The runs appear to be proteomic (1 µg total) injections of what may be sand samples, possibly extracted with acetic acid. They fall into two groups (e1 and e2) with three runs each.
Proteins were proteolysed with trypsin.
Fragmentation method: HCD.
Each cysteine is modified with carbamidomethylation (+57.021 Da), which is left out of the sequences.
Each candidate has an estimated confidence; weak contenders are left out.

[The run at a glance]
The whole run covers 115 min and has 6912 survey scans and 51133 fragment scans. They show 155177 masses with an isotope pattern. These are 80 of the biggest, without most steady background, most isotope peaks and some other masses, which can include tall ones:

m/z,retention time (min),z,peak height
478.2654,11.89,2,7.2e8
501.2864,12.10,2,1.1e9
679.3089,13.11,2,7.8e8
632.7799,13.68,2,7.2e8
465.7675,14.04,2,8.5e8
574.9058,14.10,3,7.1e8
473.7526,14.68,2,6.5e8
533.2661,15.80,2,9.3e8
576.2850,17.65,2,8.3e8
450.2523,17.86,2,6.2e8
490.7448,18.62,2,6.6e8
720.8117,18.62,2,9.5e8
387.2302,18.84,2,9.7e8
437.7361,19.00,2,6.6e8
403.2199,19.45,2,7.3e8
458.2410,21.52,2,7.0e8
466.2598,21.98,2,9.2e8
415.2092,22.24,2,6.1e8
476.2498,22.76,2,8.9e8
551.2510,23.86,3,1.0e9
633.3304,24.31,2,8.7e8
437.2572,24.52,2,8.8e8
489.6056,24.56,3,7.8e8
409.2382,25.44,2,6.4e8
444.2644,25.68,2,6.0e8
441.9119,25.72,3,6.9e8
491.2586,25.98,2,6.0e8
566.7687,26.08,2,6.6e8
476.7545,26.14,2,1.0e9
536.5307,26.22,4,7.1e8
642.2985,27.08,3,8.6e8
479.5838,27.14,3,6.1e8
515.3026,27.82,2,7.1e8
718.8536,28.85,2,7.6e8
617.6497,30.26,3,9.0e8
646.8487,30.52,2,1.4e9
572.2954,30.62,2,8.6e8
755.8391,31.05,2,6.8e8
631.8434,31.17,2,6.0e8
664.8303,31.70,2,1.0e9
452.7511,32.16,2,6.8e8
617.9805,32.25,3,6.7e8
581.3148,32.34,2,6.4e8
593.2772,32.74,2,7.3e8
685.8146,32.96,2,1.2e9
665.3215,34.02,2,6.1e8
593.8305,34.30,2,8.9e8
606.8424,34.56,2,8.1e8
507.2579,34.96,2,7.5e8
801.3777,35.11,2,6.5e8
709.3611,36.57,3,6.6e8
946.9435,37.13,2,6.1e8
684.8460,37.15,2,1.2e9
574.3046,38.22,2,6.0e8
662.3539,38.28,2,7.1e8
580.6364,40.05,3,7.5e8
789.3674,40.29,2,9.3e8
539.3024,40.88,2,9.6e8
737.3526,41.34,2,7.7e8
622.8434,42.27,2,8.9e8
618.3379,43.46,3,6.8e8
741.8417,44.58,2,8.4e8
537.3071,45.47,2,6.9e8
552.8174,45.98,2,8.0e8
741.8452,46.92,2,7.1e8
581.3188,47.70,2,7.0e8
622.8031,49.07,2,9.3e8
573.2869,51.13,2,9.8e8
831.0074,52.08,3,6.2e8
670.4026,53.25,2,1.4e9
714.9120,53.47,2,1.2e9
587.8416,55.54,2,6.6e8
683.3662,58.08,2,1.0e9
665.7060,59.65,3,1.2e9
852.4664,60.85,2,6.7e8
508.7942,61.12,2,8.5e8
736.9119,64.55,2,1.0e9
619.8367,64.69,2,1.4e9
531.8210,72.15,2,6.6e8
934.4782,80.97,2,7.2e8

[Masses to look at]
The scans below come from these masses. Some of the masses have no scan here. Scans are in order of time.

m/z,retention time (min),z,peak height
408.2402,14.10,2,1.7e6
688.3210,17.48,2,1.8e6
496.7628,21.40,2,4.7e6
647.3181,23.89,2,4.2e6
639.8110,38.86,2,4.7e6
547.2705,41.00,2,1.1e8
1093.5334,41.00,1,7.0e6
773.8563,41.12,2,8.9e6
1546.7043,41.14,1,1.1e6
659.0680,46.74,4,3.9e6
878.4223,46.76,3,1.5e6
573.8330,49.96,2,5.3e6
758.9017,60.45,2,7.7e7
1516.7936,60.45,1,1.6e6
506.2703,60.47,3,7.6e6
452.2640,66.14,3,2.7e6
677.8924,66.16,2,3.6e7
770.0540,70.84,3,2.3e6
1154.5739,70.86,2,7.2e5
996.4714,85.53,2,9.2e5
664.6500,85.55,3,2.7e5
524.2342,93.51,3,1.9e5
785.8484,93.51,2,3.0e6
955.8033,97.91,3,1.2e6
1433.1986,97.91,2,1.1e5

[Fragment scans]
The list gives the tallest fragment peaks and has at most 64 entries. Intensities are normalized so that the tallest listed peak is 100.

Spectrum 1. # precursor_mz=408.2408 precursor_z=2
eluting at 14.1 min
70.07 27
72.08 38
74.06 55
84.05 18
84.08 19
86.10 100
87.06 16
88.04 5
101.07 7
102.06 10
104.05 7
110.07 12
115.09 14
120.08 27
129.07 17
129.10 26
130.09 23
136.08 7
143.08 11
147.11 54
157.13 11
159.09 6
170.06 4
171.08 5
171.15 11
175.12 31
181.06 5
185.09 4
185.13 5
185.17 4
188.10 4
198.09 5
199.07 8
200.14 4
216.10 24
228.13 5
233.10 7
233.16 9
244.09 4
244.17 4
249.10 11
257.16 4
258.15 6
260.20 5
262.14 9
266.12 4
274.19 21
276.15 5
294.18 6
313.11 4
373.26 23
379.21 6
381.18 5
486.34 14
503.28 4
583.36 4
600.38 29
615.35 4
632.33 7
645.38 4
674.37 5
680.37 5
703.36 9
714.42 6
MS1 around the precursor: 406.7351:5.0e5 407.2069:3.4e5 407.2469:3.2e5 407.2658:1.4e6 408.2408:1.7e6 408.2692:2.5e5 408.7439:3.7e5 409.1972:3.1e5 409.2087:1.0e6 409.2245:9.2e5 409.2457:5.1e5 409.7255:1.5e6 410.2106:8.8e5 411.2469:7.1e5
Best candidate: SQNIVVR
Conf.: 99%
Peaks accounted for: 175.12 (y1), 274.19 (y2), 373.26 (y3), 486.34 (y4), 600.38 (y5), 216.10 (b2), 257.16 (y2-NH3), 583.36 (y5-NH3), 198.09 (b2-H2O), 199.07 (b2-NH3), 313.11 (b3-NH3), 188.10 (a2), 72.08 (Imm-V), 84.05 (Imm-Q-NH3), 86.10 (Imm-L/I), 87.06 (Imm-N), 101.07 (Imm-Q)

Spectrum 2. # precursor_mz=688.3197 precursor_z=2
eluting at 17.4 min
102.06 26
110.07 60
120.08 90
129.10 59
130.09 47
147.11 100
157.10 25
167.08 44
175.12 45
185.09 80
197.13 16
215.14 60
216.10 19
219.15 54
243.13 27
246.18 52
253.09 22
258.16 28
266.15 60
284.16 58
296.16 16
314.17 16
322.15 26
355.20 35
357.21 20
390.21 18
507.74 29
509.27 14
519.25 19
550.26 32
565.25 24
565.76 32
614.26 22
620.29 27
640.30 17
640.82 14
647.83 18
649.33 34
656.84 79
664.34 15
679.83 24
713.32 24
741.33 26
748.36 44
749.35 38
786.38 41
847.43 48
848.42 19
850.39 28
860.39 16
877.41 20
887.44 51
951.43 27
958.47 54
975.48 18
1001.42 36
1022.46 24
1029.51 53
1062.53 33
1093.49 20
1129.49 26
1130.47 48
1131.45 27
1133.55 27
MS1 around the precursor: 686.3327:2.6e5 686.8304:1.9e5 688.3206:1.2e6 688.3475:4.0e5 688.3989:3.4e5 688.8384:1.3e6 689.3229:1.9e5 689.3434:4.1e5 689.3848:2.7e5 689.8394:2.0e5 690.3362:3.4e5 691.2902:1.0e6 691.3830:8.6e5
Best candidate: FVDHQNMEEVK
Conf.: 99%
Peaks accounted for: 147.11 (y1), 246.18 (y2), 749.35 (y6), 877.41 (y7), 507.74 (y8++), 1129.49 (y9), 565.25 (y9++), 741.33 (b6), 1001.42 (b8), 1130.47 (b9), 129.10 (y1-H2O), 130.09 (y1-NH3), 357.21 (y3-H2O), 860.39 (y7-NH3), 219.15 (a2), 102.06 (Imm-E), 110.07 (Imm-H), 120.08 (Imm-F), 565.76 (y9++ isotope)

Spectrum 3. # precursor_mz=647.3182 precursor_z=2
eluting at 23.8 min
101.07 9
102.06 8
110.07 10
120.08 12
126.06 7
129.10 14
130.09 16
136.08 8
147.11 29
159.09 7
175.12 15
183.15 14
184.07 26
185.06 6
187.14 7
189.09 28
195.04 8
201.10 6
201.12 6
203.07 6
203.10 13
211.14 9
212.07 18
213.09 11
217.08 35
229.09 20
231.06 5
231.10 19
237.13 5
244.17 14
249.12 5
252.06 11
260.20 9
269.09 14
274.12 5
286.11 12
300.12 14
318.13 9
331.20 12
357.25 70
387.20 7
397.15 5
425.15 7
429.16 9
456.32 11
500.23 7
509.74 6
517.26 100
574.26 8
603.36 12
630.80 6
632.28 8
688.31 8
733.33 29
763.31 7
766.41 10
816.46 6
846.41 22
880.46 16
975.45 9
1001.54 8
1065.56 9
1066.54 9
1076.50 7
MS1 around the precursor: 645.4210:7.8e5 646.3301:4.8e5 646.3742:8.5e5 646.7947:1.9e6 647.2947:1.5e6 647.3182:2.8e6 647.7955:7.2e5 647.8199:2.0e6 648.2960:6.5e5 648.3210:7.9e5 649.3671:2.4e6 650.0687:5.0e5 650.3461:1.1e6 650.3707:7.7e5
Best candidate: NNGQNYM[+15.9949]VPIK
Conf.: 99%
Peaks accounted for: 147.11 (y1), 260.20 (y2), 357.25 (y3), 456.32 (y4), 603.36 (y5), 766.41 (y6), 880.46 (y7), 229.09 (b2), 286.11 (b3), 129.10 (y1-H2O), 130.09 (y1-NH3), 816.46 (y7-CH4SO), 1001.54 (y9-CH4SO), 212.07 (b2-NH3), 269.09 (b3-NH3), 397.15 (b4-NH3), 201.10 (a2), 425.15 (int. NYM[+15.9949]), 101.07 (Imm-Q), 136.08 (Imm-Y)
Probably co-isolated: SETELTDPNMR (2+, m/z 646.79): 175.12 (y1), 217.08 (b2), 318.13 (b3), 517.26 (y4), 632.28 (y5), 733.33 (y6), 846.41 (y7), 1076.50 (y9)

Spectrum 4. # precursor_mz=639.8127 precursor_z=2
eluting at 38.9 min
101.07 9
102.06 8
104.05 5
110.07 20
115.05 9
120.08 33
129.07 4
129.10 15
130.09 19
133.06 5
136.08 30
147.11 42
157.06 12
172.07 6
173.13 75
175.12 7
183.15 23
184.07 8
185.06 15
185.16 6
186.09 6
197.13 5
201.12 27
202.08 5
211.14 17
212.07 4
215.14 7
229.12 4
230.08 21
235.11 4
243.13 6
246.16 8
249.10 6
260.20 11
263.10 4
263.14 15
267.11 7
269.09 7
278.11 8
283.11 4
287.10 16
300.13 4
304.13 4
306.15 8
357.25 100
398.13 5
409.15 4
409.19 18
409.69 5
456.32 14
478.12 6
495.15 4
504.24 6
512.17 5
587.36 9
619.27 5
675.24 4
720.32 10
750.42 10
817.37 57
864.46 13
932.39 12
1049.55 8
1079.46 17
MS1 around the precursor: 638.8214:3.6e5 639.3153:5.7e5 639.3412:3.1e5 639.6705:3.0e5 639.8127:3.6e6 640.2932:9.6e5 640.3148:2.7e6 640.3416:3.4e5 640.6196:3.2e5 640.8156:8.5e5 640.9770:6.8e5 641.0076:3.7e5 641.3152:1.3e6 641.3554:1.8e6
Against scan 3, this peptide measures about 15.01 Da lighter. Recurring here: that scan's y1, y2, y3 and y4.
Best candidate: NN[+0.9840]GQNYMVPIK
Conf.: 95%
Peaks accounted for: 147.11 (y1), 260.20 (y2), 357.25 (y3), 456.32 (y4), 587.36 (y5), 750.42 (y6), 864.46 (y7), 1049.55 (y9), 230.08 (b2), 287.10 (b3), 129.10 (y1-H2O), 130.09 (y1-NH3), 212.07 (b2-H2O), 269.09 (b3-H2O), 398.13 (b4-NH3), 512.17 (b5-NH3), 675.24 (b6-NH3), 202.08 (a2), 300.13 (int. GQN), 101.07 (Imm-Q), 104.05 (Imm-M), 136.08 (Imm-Y)

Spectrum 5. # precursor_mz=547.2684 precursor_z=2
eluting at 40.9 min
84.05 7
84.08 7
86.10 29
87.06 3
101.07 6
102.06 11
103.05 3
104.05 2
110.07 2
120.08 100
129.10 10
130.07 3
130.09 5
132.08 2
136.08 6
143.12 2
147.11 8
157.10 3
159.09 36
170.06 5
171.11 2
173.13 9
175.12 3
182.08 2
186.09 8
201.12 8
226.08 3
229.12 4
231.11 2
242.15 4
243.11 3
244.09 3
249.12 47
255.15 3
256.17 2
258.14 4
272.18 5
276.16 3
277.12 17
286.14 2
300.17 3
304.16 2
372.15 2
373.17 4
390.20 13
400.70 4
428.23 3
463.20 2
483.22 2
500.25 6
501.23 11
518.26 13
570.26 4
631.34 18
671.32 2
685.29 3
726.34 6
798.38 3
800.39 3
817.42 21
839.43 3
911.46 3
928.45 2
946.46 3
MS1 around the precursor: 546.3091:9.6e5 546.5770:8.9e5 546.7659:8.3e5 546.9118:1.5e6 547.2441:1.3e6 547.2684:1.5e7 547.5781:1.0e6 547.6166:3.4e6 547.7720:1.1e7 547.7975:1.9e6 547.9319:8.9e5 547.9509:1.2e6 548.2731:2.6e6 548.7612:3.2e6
Best candidate: FEWLQNEK
Conf.: 99%
Peaks accounted for: 147.11 (y1), 276.16 (y2), 390.20 (y3), 518.26 (y4), 631.34 (y5), 817.42 (y6), 946.46 (y7), 277.12 (b2), 463.20 (b3), 129.10 (y1-H2O), 130.09 (y1-NH3), 258.14 (y2-H2O), 373.17 (y3-NH3), 500.25 (y4-H2O), 501.23 (y4-NH3), 400.70 (y6-NH3++), 928.45 (y7-H2O), 249.12 (a2), 226.08 (int. NE-H2O), 242.15 (int. LQ), 243.11 (int. QN), 244.09 (int. NE), 300.17 (int. WL), 372.15 (int. QNE), 428.23 (int. WLQ), 84.05 (Imm-E-H2O), 84.08 (Imm-K-NH3), 86.10 (Imm-L/I), 87.06 (Imm-N), 101.07 (Imm-Q), 102.06 (Imm-E), 120.08 (Imm-F), 159.09 (Imm-W)
Probably co-isolated: VEGLTTQLLDHEER (3+, m/z 547.28): 175.12 (y1), 229.12 (b2), 286.14 (b3), 304.16 (y2), 570.26 (y4), 685.29 (y5), 798.38 (y6), 911.46 (y7)

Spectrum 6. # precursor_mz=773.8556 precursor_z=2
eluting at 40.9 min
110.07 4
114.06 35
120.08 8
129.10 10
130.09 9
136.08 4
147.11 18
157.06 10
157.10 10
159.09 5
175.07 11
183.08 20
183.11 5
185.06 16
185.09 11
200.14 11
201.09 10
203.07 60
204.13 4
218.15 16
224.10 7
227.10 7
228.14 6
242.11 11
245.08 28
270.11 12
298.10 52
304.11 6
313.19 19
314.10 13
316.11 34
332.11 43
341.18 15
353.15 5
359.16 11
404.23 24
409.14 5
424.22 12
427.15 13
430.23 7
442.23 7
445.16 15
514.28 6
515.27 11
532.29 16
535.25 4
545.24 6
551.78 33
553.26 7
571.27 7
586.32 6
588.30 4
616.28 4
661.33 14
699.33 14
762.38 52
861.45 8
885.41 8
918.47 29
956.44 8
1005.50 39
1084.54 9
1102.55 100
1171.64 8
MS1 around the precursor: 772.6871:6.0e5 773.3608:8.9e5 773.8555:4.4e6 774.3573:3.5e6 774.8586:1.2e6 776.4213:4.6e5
Best candidate: [+42.0106]-ASDEPSGVTEQWAK
Conf.: 99%
Peaks accounted for: 147.11 (y1), 218.15 (y2), 404.23 (y3), 532.29 (y4), 661.33 (y5), 762.38 (y6), 861.45 (y7), 918.47 (y8), 1005.50 (y9), 1102.55 (y10), 551.78 (y10++), 114.06 (b1), 201.09 (b2), 316.11 (b3), 445.16 (b4), 129.10 (y1-H2O), 130.09 (y1-NH3), 200.14 (y2-H2O), 514.28 (y4-H2O), 515.27 (y4-NH3), 1084.54 (y10-H2O), 183.08 (b2-H2O), 298.10 (b3-H2O), 427.15 (b4-H2O), 157.10 (int. GV), 175.07 (int. SD-CO), 185.06 (int. SD-H2O), 185.09 (int. PS), 203.07 (int. SD), 224.10 (int. PSG-H2O), 227.10 (int. EP), 242.11 (int. PSG), 245.08 (int. DE), 314.10 (int. SDE-H2O), 332.11 (int. SDE), 341.18 (int. PSGV), 359.16 (int. TEQ), 442.23 (int. PSGVT), 571.27 (int. PSGVTE), 159.09 (Imm-W)

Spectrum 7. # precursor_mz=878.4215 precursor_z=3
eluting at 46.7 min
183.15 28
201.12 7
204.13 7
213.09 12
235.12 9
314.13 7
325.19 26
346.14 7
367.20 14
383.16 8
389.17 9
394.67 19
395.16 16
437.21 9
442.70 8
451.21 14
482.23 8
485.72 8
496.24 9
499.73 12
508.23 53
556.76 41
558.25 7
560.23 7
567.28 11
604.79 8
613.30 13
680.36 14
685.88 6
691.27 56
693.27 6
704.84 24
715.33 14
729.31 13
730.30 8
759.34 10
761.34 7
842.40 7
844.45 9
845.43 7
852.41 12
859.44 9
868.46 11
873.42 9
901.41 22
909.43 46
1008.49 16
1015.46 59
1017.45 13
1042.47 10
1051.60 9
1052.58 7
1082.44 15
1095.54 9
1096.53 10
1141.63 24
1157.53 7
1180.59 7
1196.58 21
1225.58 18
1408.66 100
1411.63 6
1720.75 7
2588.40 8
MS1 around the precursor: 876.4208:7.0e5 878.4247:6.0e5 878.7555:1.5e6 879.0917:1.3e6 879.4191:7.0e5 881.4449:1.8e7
Best candidate: GGHHGNMPINPLPDTSVGGDIAEYGK
Conf.: 99%
Peaks accounted for: 204.13 (y2), 367.20 (y3), 496.24 (y4), 567.28 (y5), 680.36 (y6), 852.41 (y8), 909.43 (y9), 1095.54 (y11), 1196.58 (y12), 1408.66 (y14), 704.84 (y14++), 389.17 (b4), 560.23 (b6), 691.27 (b7), 346.14 (b7++), 394.67 (b8++), 901.41 (b9), 451.21 (b9++), 1015.46 (b10), 508.23 (b10++), 556.76 (b11++), 1225.58 (b12), 613.30 (b12++), 604.79 (b12-NH3++), 873.42 (a9), 213.09 (int. PD), 314.13 (int. PDT), 325.19 (int. PIN)

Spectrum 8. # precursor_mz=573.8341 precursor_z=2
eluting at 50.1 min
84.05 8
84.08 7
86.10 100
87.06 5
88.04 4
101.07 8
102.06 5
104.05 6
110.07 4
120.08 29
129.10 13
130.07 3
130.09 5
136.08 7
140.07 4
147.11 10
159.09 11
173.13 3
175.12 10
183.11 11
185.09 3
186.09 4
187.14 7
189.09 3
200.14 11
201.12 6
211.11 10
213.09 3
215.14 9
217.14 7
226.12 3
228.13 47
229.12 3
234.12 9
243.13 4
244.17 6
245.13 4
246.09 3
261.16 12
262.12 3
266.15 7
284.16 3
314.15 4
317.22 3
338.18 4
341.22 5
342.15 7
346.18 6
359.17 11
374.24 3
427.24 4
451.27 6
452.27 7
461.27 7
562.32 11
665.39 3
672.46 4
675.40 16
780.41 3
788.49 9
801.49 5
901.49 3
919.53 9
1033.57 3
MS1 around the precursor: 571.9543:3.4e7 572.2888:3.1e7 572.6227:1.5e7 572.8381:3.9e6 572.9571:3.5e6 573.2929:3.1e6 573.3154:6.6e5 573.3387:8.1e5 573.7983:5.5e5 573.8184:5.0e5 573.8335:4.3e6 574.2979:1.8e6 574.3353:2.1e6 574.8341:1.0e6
Best candidate: LNMLLTSLNK
Conf.: 99%
Peaks accounted for: 147.11 (y1), 261.16 (y2), 374.24 (y3), 461.27 (y4), 562.32 (y5), 675.40 (y6), 788.49 (y7), 919.53 (y8), 1033.57 (y9), 228.13 (b2), 359.17 (b3), 129.10 (y1-H2O), 130.09 (y1-NH3), 451.27 (y8-H2O++), 211.11 (b2-NH3), 342.15 (b3-NH3), 200.14 (a2), 173.13 (int. SL-CO), 183.11 (int. SL-H2O), 187.14 (int. LT-CO), 189.09 (int. TS), 201.12 (int. SL), 215.14 (int. LT), 217.14 (int. ML-CO), 245.13 (int. ML), 246.09 (int. NM), 84.08 (Imm-K-NH3), 86.10 (Imm-L/I), 87.06 (Imm-N), 104.05 (Imm-M)

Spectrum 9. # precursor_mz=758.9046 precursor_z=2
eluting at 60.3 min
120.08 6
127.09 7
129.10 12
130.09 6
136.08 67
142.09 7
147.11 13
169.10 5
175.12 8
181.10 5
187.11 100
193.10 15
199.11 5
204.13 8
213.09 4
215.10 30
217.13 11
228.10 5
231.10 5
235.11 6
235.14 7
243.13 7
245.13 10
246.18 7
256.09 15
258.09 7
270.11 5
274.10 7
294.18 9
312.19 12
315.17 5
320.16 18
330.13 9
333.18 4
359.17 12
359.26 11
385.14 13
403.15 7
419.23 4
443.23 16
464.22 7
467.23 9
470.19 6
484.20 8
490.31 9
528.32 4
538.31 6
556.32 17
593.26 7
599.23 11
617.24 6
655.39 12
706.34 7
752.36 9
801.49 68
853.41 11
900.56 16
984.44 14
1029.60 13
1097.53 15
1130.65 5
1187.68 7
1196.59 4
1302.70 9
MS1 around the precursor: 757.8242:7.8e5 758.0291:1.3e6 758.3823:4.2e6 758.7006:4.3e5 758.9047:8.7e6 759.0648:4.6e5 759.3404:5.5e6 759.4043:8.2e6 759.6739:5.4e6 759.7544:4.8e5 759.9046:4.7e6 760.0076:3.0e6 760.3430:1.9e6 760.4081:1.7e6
Best candidate: DVDGTEVPTLMLVK
Conf.: 99%
Peaks accounted for: 147.11 (y1), 246.18 (y2), 359.26 (y3), 490.31 (y4), 801.49 (y7), 900.56 (y8), 1029.60 (y9), 1130.65 (y10), 1187.68 (y11), 1302.70 (y12), 215.10 (b2), 330.13 (b3), 617.24 (b6), 129.10 (y1-H2O), 130.09 (y1-NH3), 470.19 (b5-H2O), 599.23 (b6-H2O), 187.11 (a2), 181.10 (int. PT-H2O), 199.11 (int. PT), 213.09 (int. TE-H2O), 231.10 (int. TE), 256.09 (int. DGT-H2O), 274.10 (int. DGT), 294.18 (int. PTL-H2O), 312.19 (int. PTL), 403.15 (int. DGTE), 443.23 (int. PTLM), 556.32 (int. PTLML), 655.39 (int. PTLMLV)
Probably co-isolated: GYPFNPCLTQDNYLEMEGK (3+, m/z 759.34): 204.13 (y2), 333.18 (y3), 464.22 (y4), 593.26 (y5), 706.34 (y6)

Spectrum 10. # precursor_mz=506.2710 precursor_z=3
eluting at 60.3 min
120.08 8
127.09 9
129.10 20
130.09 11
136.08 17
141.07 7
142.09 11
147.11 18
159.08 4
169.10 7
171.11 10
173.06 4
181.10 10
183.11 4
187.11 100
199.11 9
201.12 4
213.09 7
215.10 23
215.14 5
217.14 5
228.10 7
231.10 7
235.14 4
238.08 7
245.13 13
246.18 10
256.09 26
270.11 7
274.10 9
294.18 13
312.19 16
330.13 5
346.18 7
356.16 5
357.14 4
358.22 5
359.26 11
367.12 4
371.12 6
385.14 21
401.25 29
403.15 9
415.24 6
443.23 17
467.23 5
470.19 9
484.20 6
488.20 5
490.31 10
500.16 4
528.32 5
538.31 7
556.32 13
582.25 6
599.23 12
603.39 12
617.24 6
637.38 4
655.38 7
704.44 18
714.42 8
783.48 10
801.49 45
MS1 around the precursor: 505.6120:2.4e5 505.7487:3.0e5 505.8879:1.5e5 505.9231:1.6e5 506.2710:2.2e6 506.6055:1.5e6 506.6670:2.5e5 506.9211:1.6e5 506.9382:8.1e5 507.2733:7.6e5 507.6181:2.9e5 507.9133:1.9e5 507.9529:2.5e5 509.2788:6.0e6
Same neutral mass as scan 9, in a different charge state and at about the same time. Recurring here: scan 9's b2, b3, b6, y1, y2, y3, y4 and y7.
Best candidate: DVDGTEVPTLMLVK
Conf.: 99%
Peaks accounted for: 147.11 (y1), 246.18 (y2), 359.26 (y3), 490.31 (y4), 603.39 (y5), 704.44 (y6), 801.49 (y7), 401.25 (y7++), 215.10 (b2), 330.13 (b3), 488.20 (b5), 617.24 (b6), 129.10 (y1-H2O), 130.09 (y1-NH3), 783.48 (y7-H2O), 470.19 (b5-H2O), 599.23 (b6-H2O), 187.11 (a2), 141.07 (int. GT-H2O), 159.08 (int. GT), 171.11 (int. PT-CO), 173.06 (int. DG), 181.10 (int. PT-H2O), 199.11 (int. PT), 213.09 (int. TE-H2O), 215.14 (int. TL), 217.14 (int. LM-CO), 231.10 (int. TE), 245.13 (int. LM), 256.09 (int. DGT-H2O), 274.10 (int. DGT), 294.18 (int. PTL-H2O), 312.19 (int. PTL), 346.18 (int. TLM), 358.22 (int. LML), 403.15 (int. DGTE), 443.23 (int. PTLM), 556.32 (int. PTLML), 655.38 (int. PTLMLV)

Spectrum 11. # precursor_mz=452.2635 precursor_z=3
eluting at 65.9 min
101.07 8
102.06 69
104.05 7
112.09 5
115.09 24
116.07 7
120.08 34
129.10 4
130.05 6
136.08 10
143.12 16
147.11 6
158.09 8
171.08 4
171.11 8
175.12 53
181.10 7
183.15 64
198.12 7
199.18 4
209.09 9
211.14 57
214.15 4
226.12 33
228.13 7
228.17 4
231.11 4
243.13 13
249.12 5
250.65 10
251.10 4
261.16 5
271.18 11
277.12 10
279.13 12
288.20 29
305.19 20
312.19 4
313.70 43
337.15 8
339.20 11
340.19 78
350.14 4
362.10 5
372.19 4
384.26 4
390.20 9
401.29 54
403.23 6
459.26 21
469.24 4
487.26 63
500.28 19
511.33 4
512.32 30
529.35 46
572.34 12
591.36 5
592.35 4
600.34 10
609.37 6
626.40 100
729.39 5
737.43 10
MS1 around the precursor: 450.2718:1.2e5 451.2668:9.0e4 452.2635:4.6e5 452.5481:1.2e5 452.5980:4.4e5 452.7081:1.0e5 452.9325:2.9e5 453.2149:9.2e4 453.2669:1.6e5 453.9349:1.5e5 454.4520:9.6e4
Best candidate: PLEFLEPQILR
Conf.: 99%
Peaks accounted for: 175.12 (y1), 288.20 (y2), 401.29 (y3), 529.35 (y4), 626.40 (y5), 313.70 (y5++), 339.20 (y8+++), 211.14 (b2), 340.19 (b3), 487.26 (b4), 600.34 (b5), 729.39 (b6), 158.09 (y1-NH3), 271.18 (y2-NH3), 384.26 (y3-NH3), 511.33 (y4-H2O), 512.32 (y4-NH3), 609.37 (y5-NH3), 305.19 (y5-NH3++), 737.43 (y6-H2O), 469.24 (b4-H2O), 183.15 (a2), 312.19 (a3), 459.26 (a4), 572.34 (a5), 198.12 (int. PQ-CO), 226.12 (int. PQ), 243.13 (int. LE), 249.12 (int. EF-CO), 261.16 (int. FL), 277.12 (int. EF), 372.19 (int. LEF-H2O), 390.20 (int. LEF), 101.07 (Imm-Q), 102.06 (Imm-E), 112.09 (Imm-R-NH3), 120.08 (Imm-F)

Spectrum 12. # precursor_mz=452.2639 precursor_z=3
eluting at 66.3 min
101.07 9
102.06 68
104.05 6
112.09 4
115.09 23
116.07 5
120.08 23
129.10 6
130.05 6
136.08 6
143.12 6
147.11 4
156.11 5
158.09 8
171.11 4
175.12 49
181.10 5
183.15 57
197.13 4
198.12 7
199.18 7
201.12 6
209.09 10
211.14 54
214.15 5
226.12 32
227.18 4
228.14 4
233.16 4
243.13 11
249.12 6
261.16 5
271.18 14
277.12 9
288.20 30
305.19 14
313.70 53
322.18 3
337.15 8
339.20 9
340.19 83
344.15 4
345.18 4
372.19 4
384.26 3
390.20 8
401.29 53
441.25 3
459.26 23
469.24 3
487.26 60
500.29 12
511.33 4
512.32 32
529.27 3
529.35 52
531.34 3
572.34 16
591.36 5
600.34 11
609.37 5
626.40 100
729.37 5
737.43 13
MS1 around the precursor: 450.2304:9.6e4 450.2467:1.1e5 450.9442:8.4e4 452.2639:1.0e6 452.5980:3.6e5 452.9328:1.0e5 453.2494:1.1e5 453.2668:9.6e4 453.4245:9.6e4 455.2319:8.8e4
The same precursor as scan 11 and at about the same time. The peaks in common include scan 11's b5, y1, y2, y3, y4, y5, y5++ and y8+++.
Best candidate: PLEFLEPQILR
Conf.: 99%
Peaks accounted for: 175.12 (y1), 288.20 (y2), 401.29 (y3), 529.35 (y4), 626.40 (y5), 313.70 (y5++), 339.20 (y8+++), 211.14 (b2), 340.19 (b3), 487.26 (b4), 600.34 (b5), 158.09 (y1-NH3), 271.18 (y2-NH3), 384.26 (y3-NH3), 511.33 (y4-H2O), 512.32 (y4-NH3), 609.37 (y5-NH3), 305.19 (y5-NH3++), 737.43 (y6-H2O), 322.18 (b3-H2O), 469.24 (b4-H2O), 183.15 (a2), 459.26 (a4), 572.34 (a5), 198.12 (int. PQ-CO), 199.18 (int. IL-CO), 226.12 (int. PQ), 227.18 (int. IL), 233.16 (int. FL-CO), 243.13 (int. LE), 249.12 (int. EF-CO), 261.16 (int. FL), 277.12 (int. EF), 372.19 (int. LEF-H2O), 390.20 (int. LEF), 101.07 (Imm-Q), 102.06 (Imm-E), 112.09 (Imm-R-NH3), 120.08 (Imm-F)

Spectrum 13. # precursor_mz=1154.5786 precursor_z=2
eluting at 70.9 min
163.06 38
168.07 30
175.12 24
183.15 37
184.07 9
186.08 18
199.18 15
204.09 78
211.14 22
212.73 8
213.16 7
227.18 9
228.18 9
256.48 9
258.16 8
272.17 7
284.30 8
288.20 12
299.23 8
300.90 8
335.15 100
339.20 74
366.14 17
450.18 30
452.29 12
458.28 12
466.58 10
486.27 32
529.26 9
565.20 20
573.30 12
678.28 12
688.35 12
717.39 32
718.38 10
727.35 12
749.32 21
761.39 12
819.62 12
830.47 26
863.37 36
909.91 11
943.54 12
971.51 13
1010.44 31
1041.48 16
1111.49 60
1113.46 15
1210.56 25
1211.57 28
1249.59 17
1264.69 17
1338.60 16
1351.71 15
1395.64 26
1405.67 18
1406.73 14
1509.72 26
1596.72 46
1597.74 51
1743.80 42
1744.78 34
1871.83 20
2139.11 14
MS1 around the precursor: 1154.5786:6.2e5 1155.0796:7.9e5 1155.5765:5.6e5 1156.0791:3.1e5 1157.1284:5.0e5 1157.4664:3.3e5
Best candidate: LIPLQFSNGQVTFNALDDCR
Conf.: 99%
Peaks accounted for: 175.12 (y1), 335.15 (y2), 450.18 (y3), 565.20 (y4), 678.28 (y5), 749.32 (y6), 863.37 (y7), 1010.44 (y8), 1111.49 (y9), 1210.56 (y10), 1338.60 (y11), 1395.64 (y12), 1596.72 (y14), 1743.80 (y15), 1871.83 (y16), 1041.48 (y18++), 227.18 (b2), 199.18 (a2), 339.20 (int. PLQ), 452.29 (int. IPLQ), 486.27 (int. PLQF), 573.30 (int. PLQFS), 1211.57 (y10 isotope)

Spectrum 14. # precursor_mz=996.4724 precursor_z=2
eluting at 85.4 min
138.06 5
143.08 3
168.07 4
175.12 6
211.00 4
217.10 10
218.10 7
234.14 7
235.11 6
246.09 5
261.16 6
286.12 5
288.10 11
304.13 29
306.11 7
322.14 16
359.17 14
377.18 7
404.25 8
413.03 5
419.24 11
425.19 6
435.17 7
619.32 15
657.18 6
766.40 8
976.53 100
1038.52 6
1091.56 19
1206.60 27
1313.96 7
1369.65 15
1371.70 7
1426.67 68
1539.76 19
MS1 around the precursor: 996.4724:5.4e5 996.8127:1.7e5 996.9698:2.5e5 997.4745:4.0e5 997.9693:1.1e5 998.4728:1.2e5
Best candidate: FSSMLGYDDPLFAELMR
Conf.: 99%
Peaks accounted for: 175.12 (y1), 419.24 (y3), 619.32 (y5), 766.40 (y6), 976.53 (y8), 1091.56 (y9), 1206.60 (y10), 1369.65 (y11), 1426.67 (y12), 1539.76 (y13), 235.11 (b2), 322.14 (b3), 217.10 (b2-H2O), 304.13 (b3-H2O), 435.17 (b4-H2O), 261.16 (int. LF), 288.10 (int. SSM-H2O), 306.11 (int. SSM)

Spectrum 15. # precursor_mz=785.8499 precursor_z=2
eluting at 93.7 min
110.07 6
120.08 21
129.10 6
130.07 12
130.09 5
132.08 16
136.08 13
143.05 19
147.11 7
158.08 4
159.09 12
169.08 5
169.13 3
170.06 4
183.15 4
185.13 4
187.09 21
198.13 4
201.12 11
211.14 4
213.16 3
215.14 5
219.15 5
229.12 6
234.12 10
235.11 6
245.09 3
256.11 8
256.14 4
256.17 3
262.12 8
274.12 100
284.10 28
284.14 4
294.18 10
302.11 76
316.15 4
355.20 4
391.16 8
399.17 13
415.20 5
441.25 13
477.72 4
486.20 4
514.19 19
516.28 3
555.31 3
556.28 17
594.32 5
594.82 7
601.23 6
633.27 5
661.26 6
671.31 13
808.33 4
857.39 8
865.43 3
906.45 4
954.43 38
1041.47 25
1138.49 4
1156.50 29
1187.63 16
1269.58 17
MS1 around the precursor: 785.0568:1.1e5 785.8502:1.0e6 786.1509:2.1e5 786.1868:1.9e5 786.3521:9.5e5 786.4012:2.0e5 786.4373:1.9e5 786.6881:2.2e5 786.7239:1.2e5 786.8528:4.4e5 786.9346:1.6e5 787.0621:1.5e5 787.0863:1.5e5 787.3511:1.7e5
Best candidate: DWLDSPWDDFFK
Conf.: 99%
Peaks accounted for: 147.11 (y1), 294.18 (y2), 441.25 (y3), 556.28 (y4), 671.31 (y5), 857.39 (y6), 954.43 (y7), 477.72 (y7++), 1041.47 (y8), 1156.50 (y9), 1269.58 (y10), 302.11 (b2), 415.20 (b3), 129.10 (y1-H2O), 130.09 (y1-NH3), 1138.49 (y9-H2O), 284.10 (b2-H2O), 274.12 (a2), 201.12 (int. LD-CO), 229.12 (int. LD), 316.15 (int. LDS), 399.17 (int. PWD), 486.20 (int. DSPW), 514.19 (int. PWDD), 661.26 (int. PWDDF), 808.33 (int. PWDDFF), 120.08 (Imm-F), 159.09 (Imm-W)

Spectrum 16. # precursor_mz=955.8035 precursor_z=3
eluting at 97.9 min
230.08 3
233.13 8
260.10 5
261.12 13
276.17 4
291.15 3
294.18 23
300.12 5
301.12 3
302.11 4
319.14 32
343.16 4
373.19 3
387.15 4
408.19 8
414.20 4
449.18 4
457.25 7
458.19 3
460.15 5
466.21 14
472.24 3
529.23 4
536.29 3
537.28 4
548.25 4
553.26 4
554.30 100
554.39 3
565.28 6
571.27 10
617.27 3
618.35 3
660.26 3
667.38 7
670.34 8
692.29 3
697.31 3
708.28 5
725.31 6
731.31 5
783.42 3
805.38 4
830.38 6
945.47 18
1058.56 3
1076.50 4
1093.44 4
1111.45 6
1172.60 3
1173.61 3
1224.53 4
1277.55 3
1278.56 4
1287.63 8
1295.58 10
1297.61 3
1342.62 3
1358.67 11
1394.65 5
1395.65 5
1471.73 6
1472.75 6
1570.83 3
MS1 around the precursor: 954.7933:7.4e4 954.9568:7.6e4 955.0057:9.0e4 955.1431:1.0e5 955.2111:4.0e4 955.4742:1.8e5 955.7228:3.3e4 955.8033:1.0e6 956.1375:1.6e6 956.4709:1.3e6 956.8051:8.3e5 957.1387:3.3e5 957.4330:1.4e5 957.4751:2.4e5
Best candidate: NGFFVCPSDSLAVIADNIDYIPYFK
Conf.: 99%
Peaks accounted for: 294.18 (y2), 457.25 (y3), 554.30 (y4), 667.38 (y5), 945.47 (y7), 1058.56 (y8), 1172.60 (y9), 1287.63 (y10), 1358.67 (y11), 1471.73 (y12), 1570.83 (y13), 319.14 (b3), 466.21 (b4), 565.28 (b5), 725.31 (b6), 1111.45 (b10), 1224.53 (b11), 1295.58 (b12), 1394.65 (b13), 276.17 (y2-H2O), 536.29 (y4-H2O), 302.11 (b3-NH3), 449.18 (b4-NH3), 548.25 (b5-NH3), 708.28 (b6-NH3), 1093.44 (b10-H2O), 1277.55 (b12-H2O), 1278.56 (b12-NH3), 291.15 (a3), 537.28 (a5), 697.31 (a6), 230.08 (int. DN), 233.13 (int. PY-CO), 261.12 (int. PY), 300.12 (int. PSD), 301.12 (int. ADN), 343.16 (int. DNI), 387.15 (int. PSDS), 408.19 (int. PYF), 414.20 (int. IADN), 458.19 (int. DNID), 460.15 (int. CPSD), 571.27 (int. PSDSLA), 1395.65 (b13 isotope)

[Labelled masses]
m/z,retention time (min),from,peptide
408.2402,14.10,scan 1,SQNIVVR
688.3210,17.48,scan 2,FVDHQNMEEVK
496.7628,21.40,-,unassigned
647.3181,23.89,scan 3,NNGQNYM[+15.9949]VPIK
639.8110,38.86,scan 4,NN[+0.9840]GQNYMVPIK
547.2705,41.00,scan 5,FEWLQNEK
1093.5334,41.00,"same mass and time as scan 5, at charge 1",FEWLQNEK
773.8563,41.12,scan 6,[+42.0106]-ASDEPSGVTEQWAK
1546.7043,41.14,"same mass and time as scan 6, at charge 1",[+42.0106]-ASDEPSGVTEQWAK
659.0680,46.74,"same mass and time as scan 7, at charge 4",GGHHGNMPINPLPDTSVGGDIAEYGK
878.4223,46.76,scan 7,GGHHGNMPINPLPDTSVGGDIAEYGK
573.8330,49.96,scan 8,LNMLLTSLNK
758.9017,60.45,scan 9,DVDGTEVPTLMLVK
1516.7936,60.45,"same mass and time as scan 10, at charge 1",DVDGTEVPTLMLVK
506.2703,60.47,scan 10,DVDGTEVPTLMLVK
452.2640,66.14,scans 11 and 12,PLEFLEPQILR
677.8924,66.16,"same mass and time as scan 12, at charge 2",PLEFLEPQILR
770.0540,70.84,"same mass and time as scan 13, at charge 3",LIPLQFSNGQVTFNALDDCR
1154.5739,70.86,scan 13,LIPLQFSNGQVTFNALDDCR
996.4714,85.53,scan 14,FSSMLGYDDPLFAELMR
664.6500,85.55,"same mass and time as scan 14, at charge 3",FSSMLGYDDPLFAELMR
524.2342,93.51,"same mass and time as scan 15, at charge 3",DWLDSPWDDFFK
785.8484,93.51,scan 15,DWLDSPWDDFFK
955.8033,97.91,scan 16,NGFFVCPSDSLAVIADNIDYIPYFK
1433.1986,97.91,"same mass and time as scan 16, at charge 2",NGFFVCPSDSLAVIADNIDYIPYFK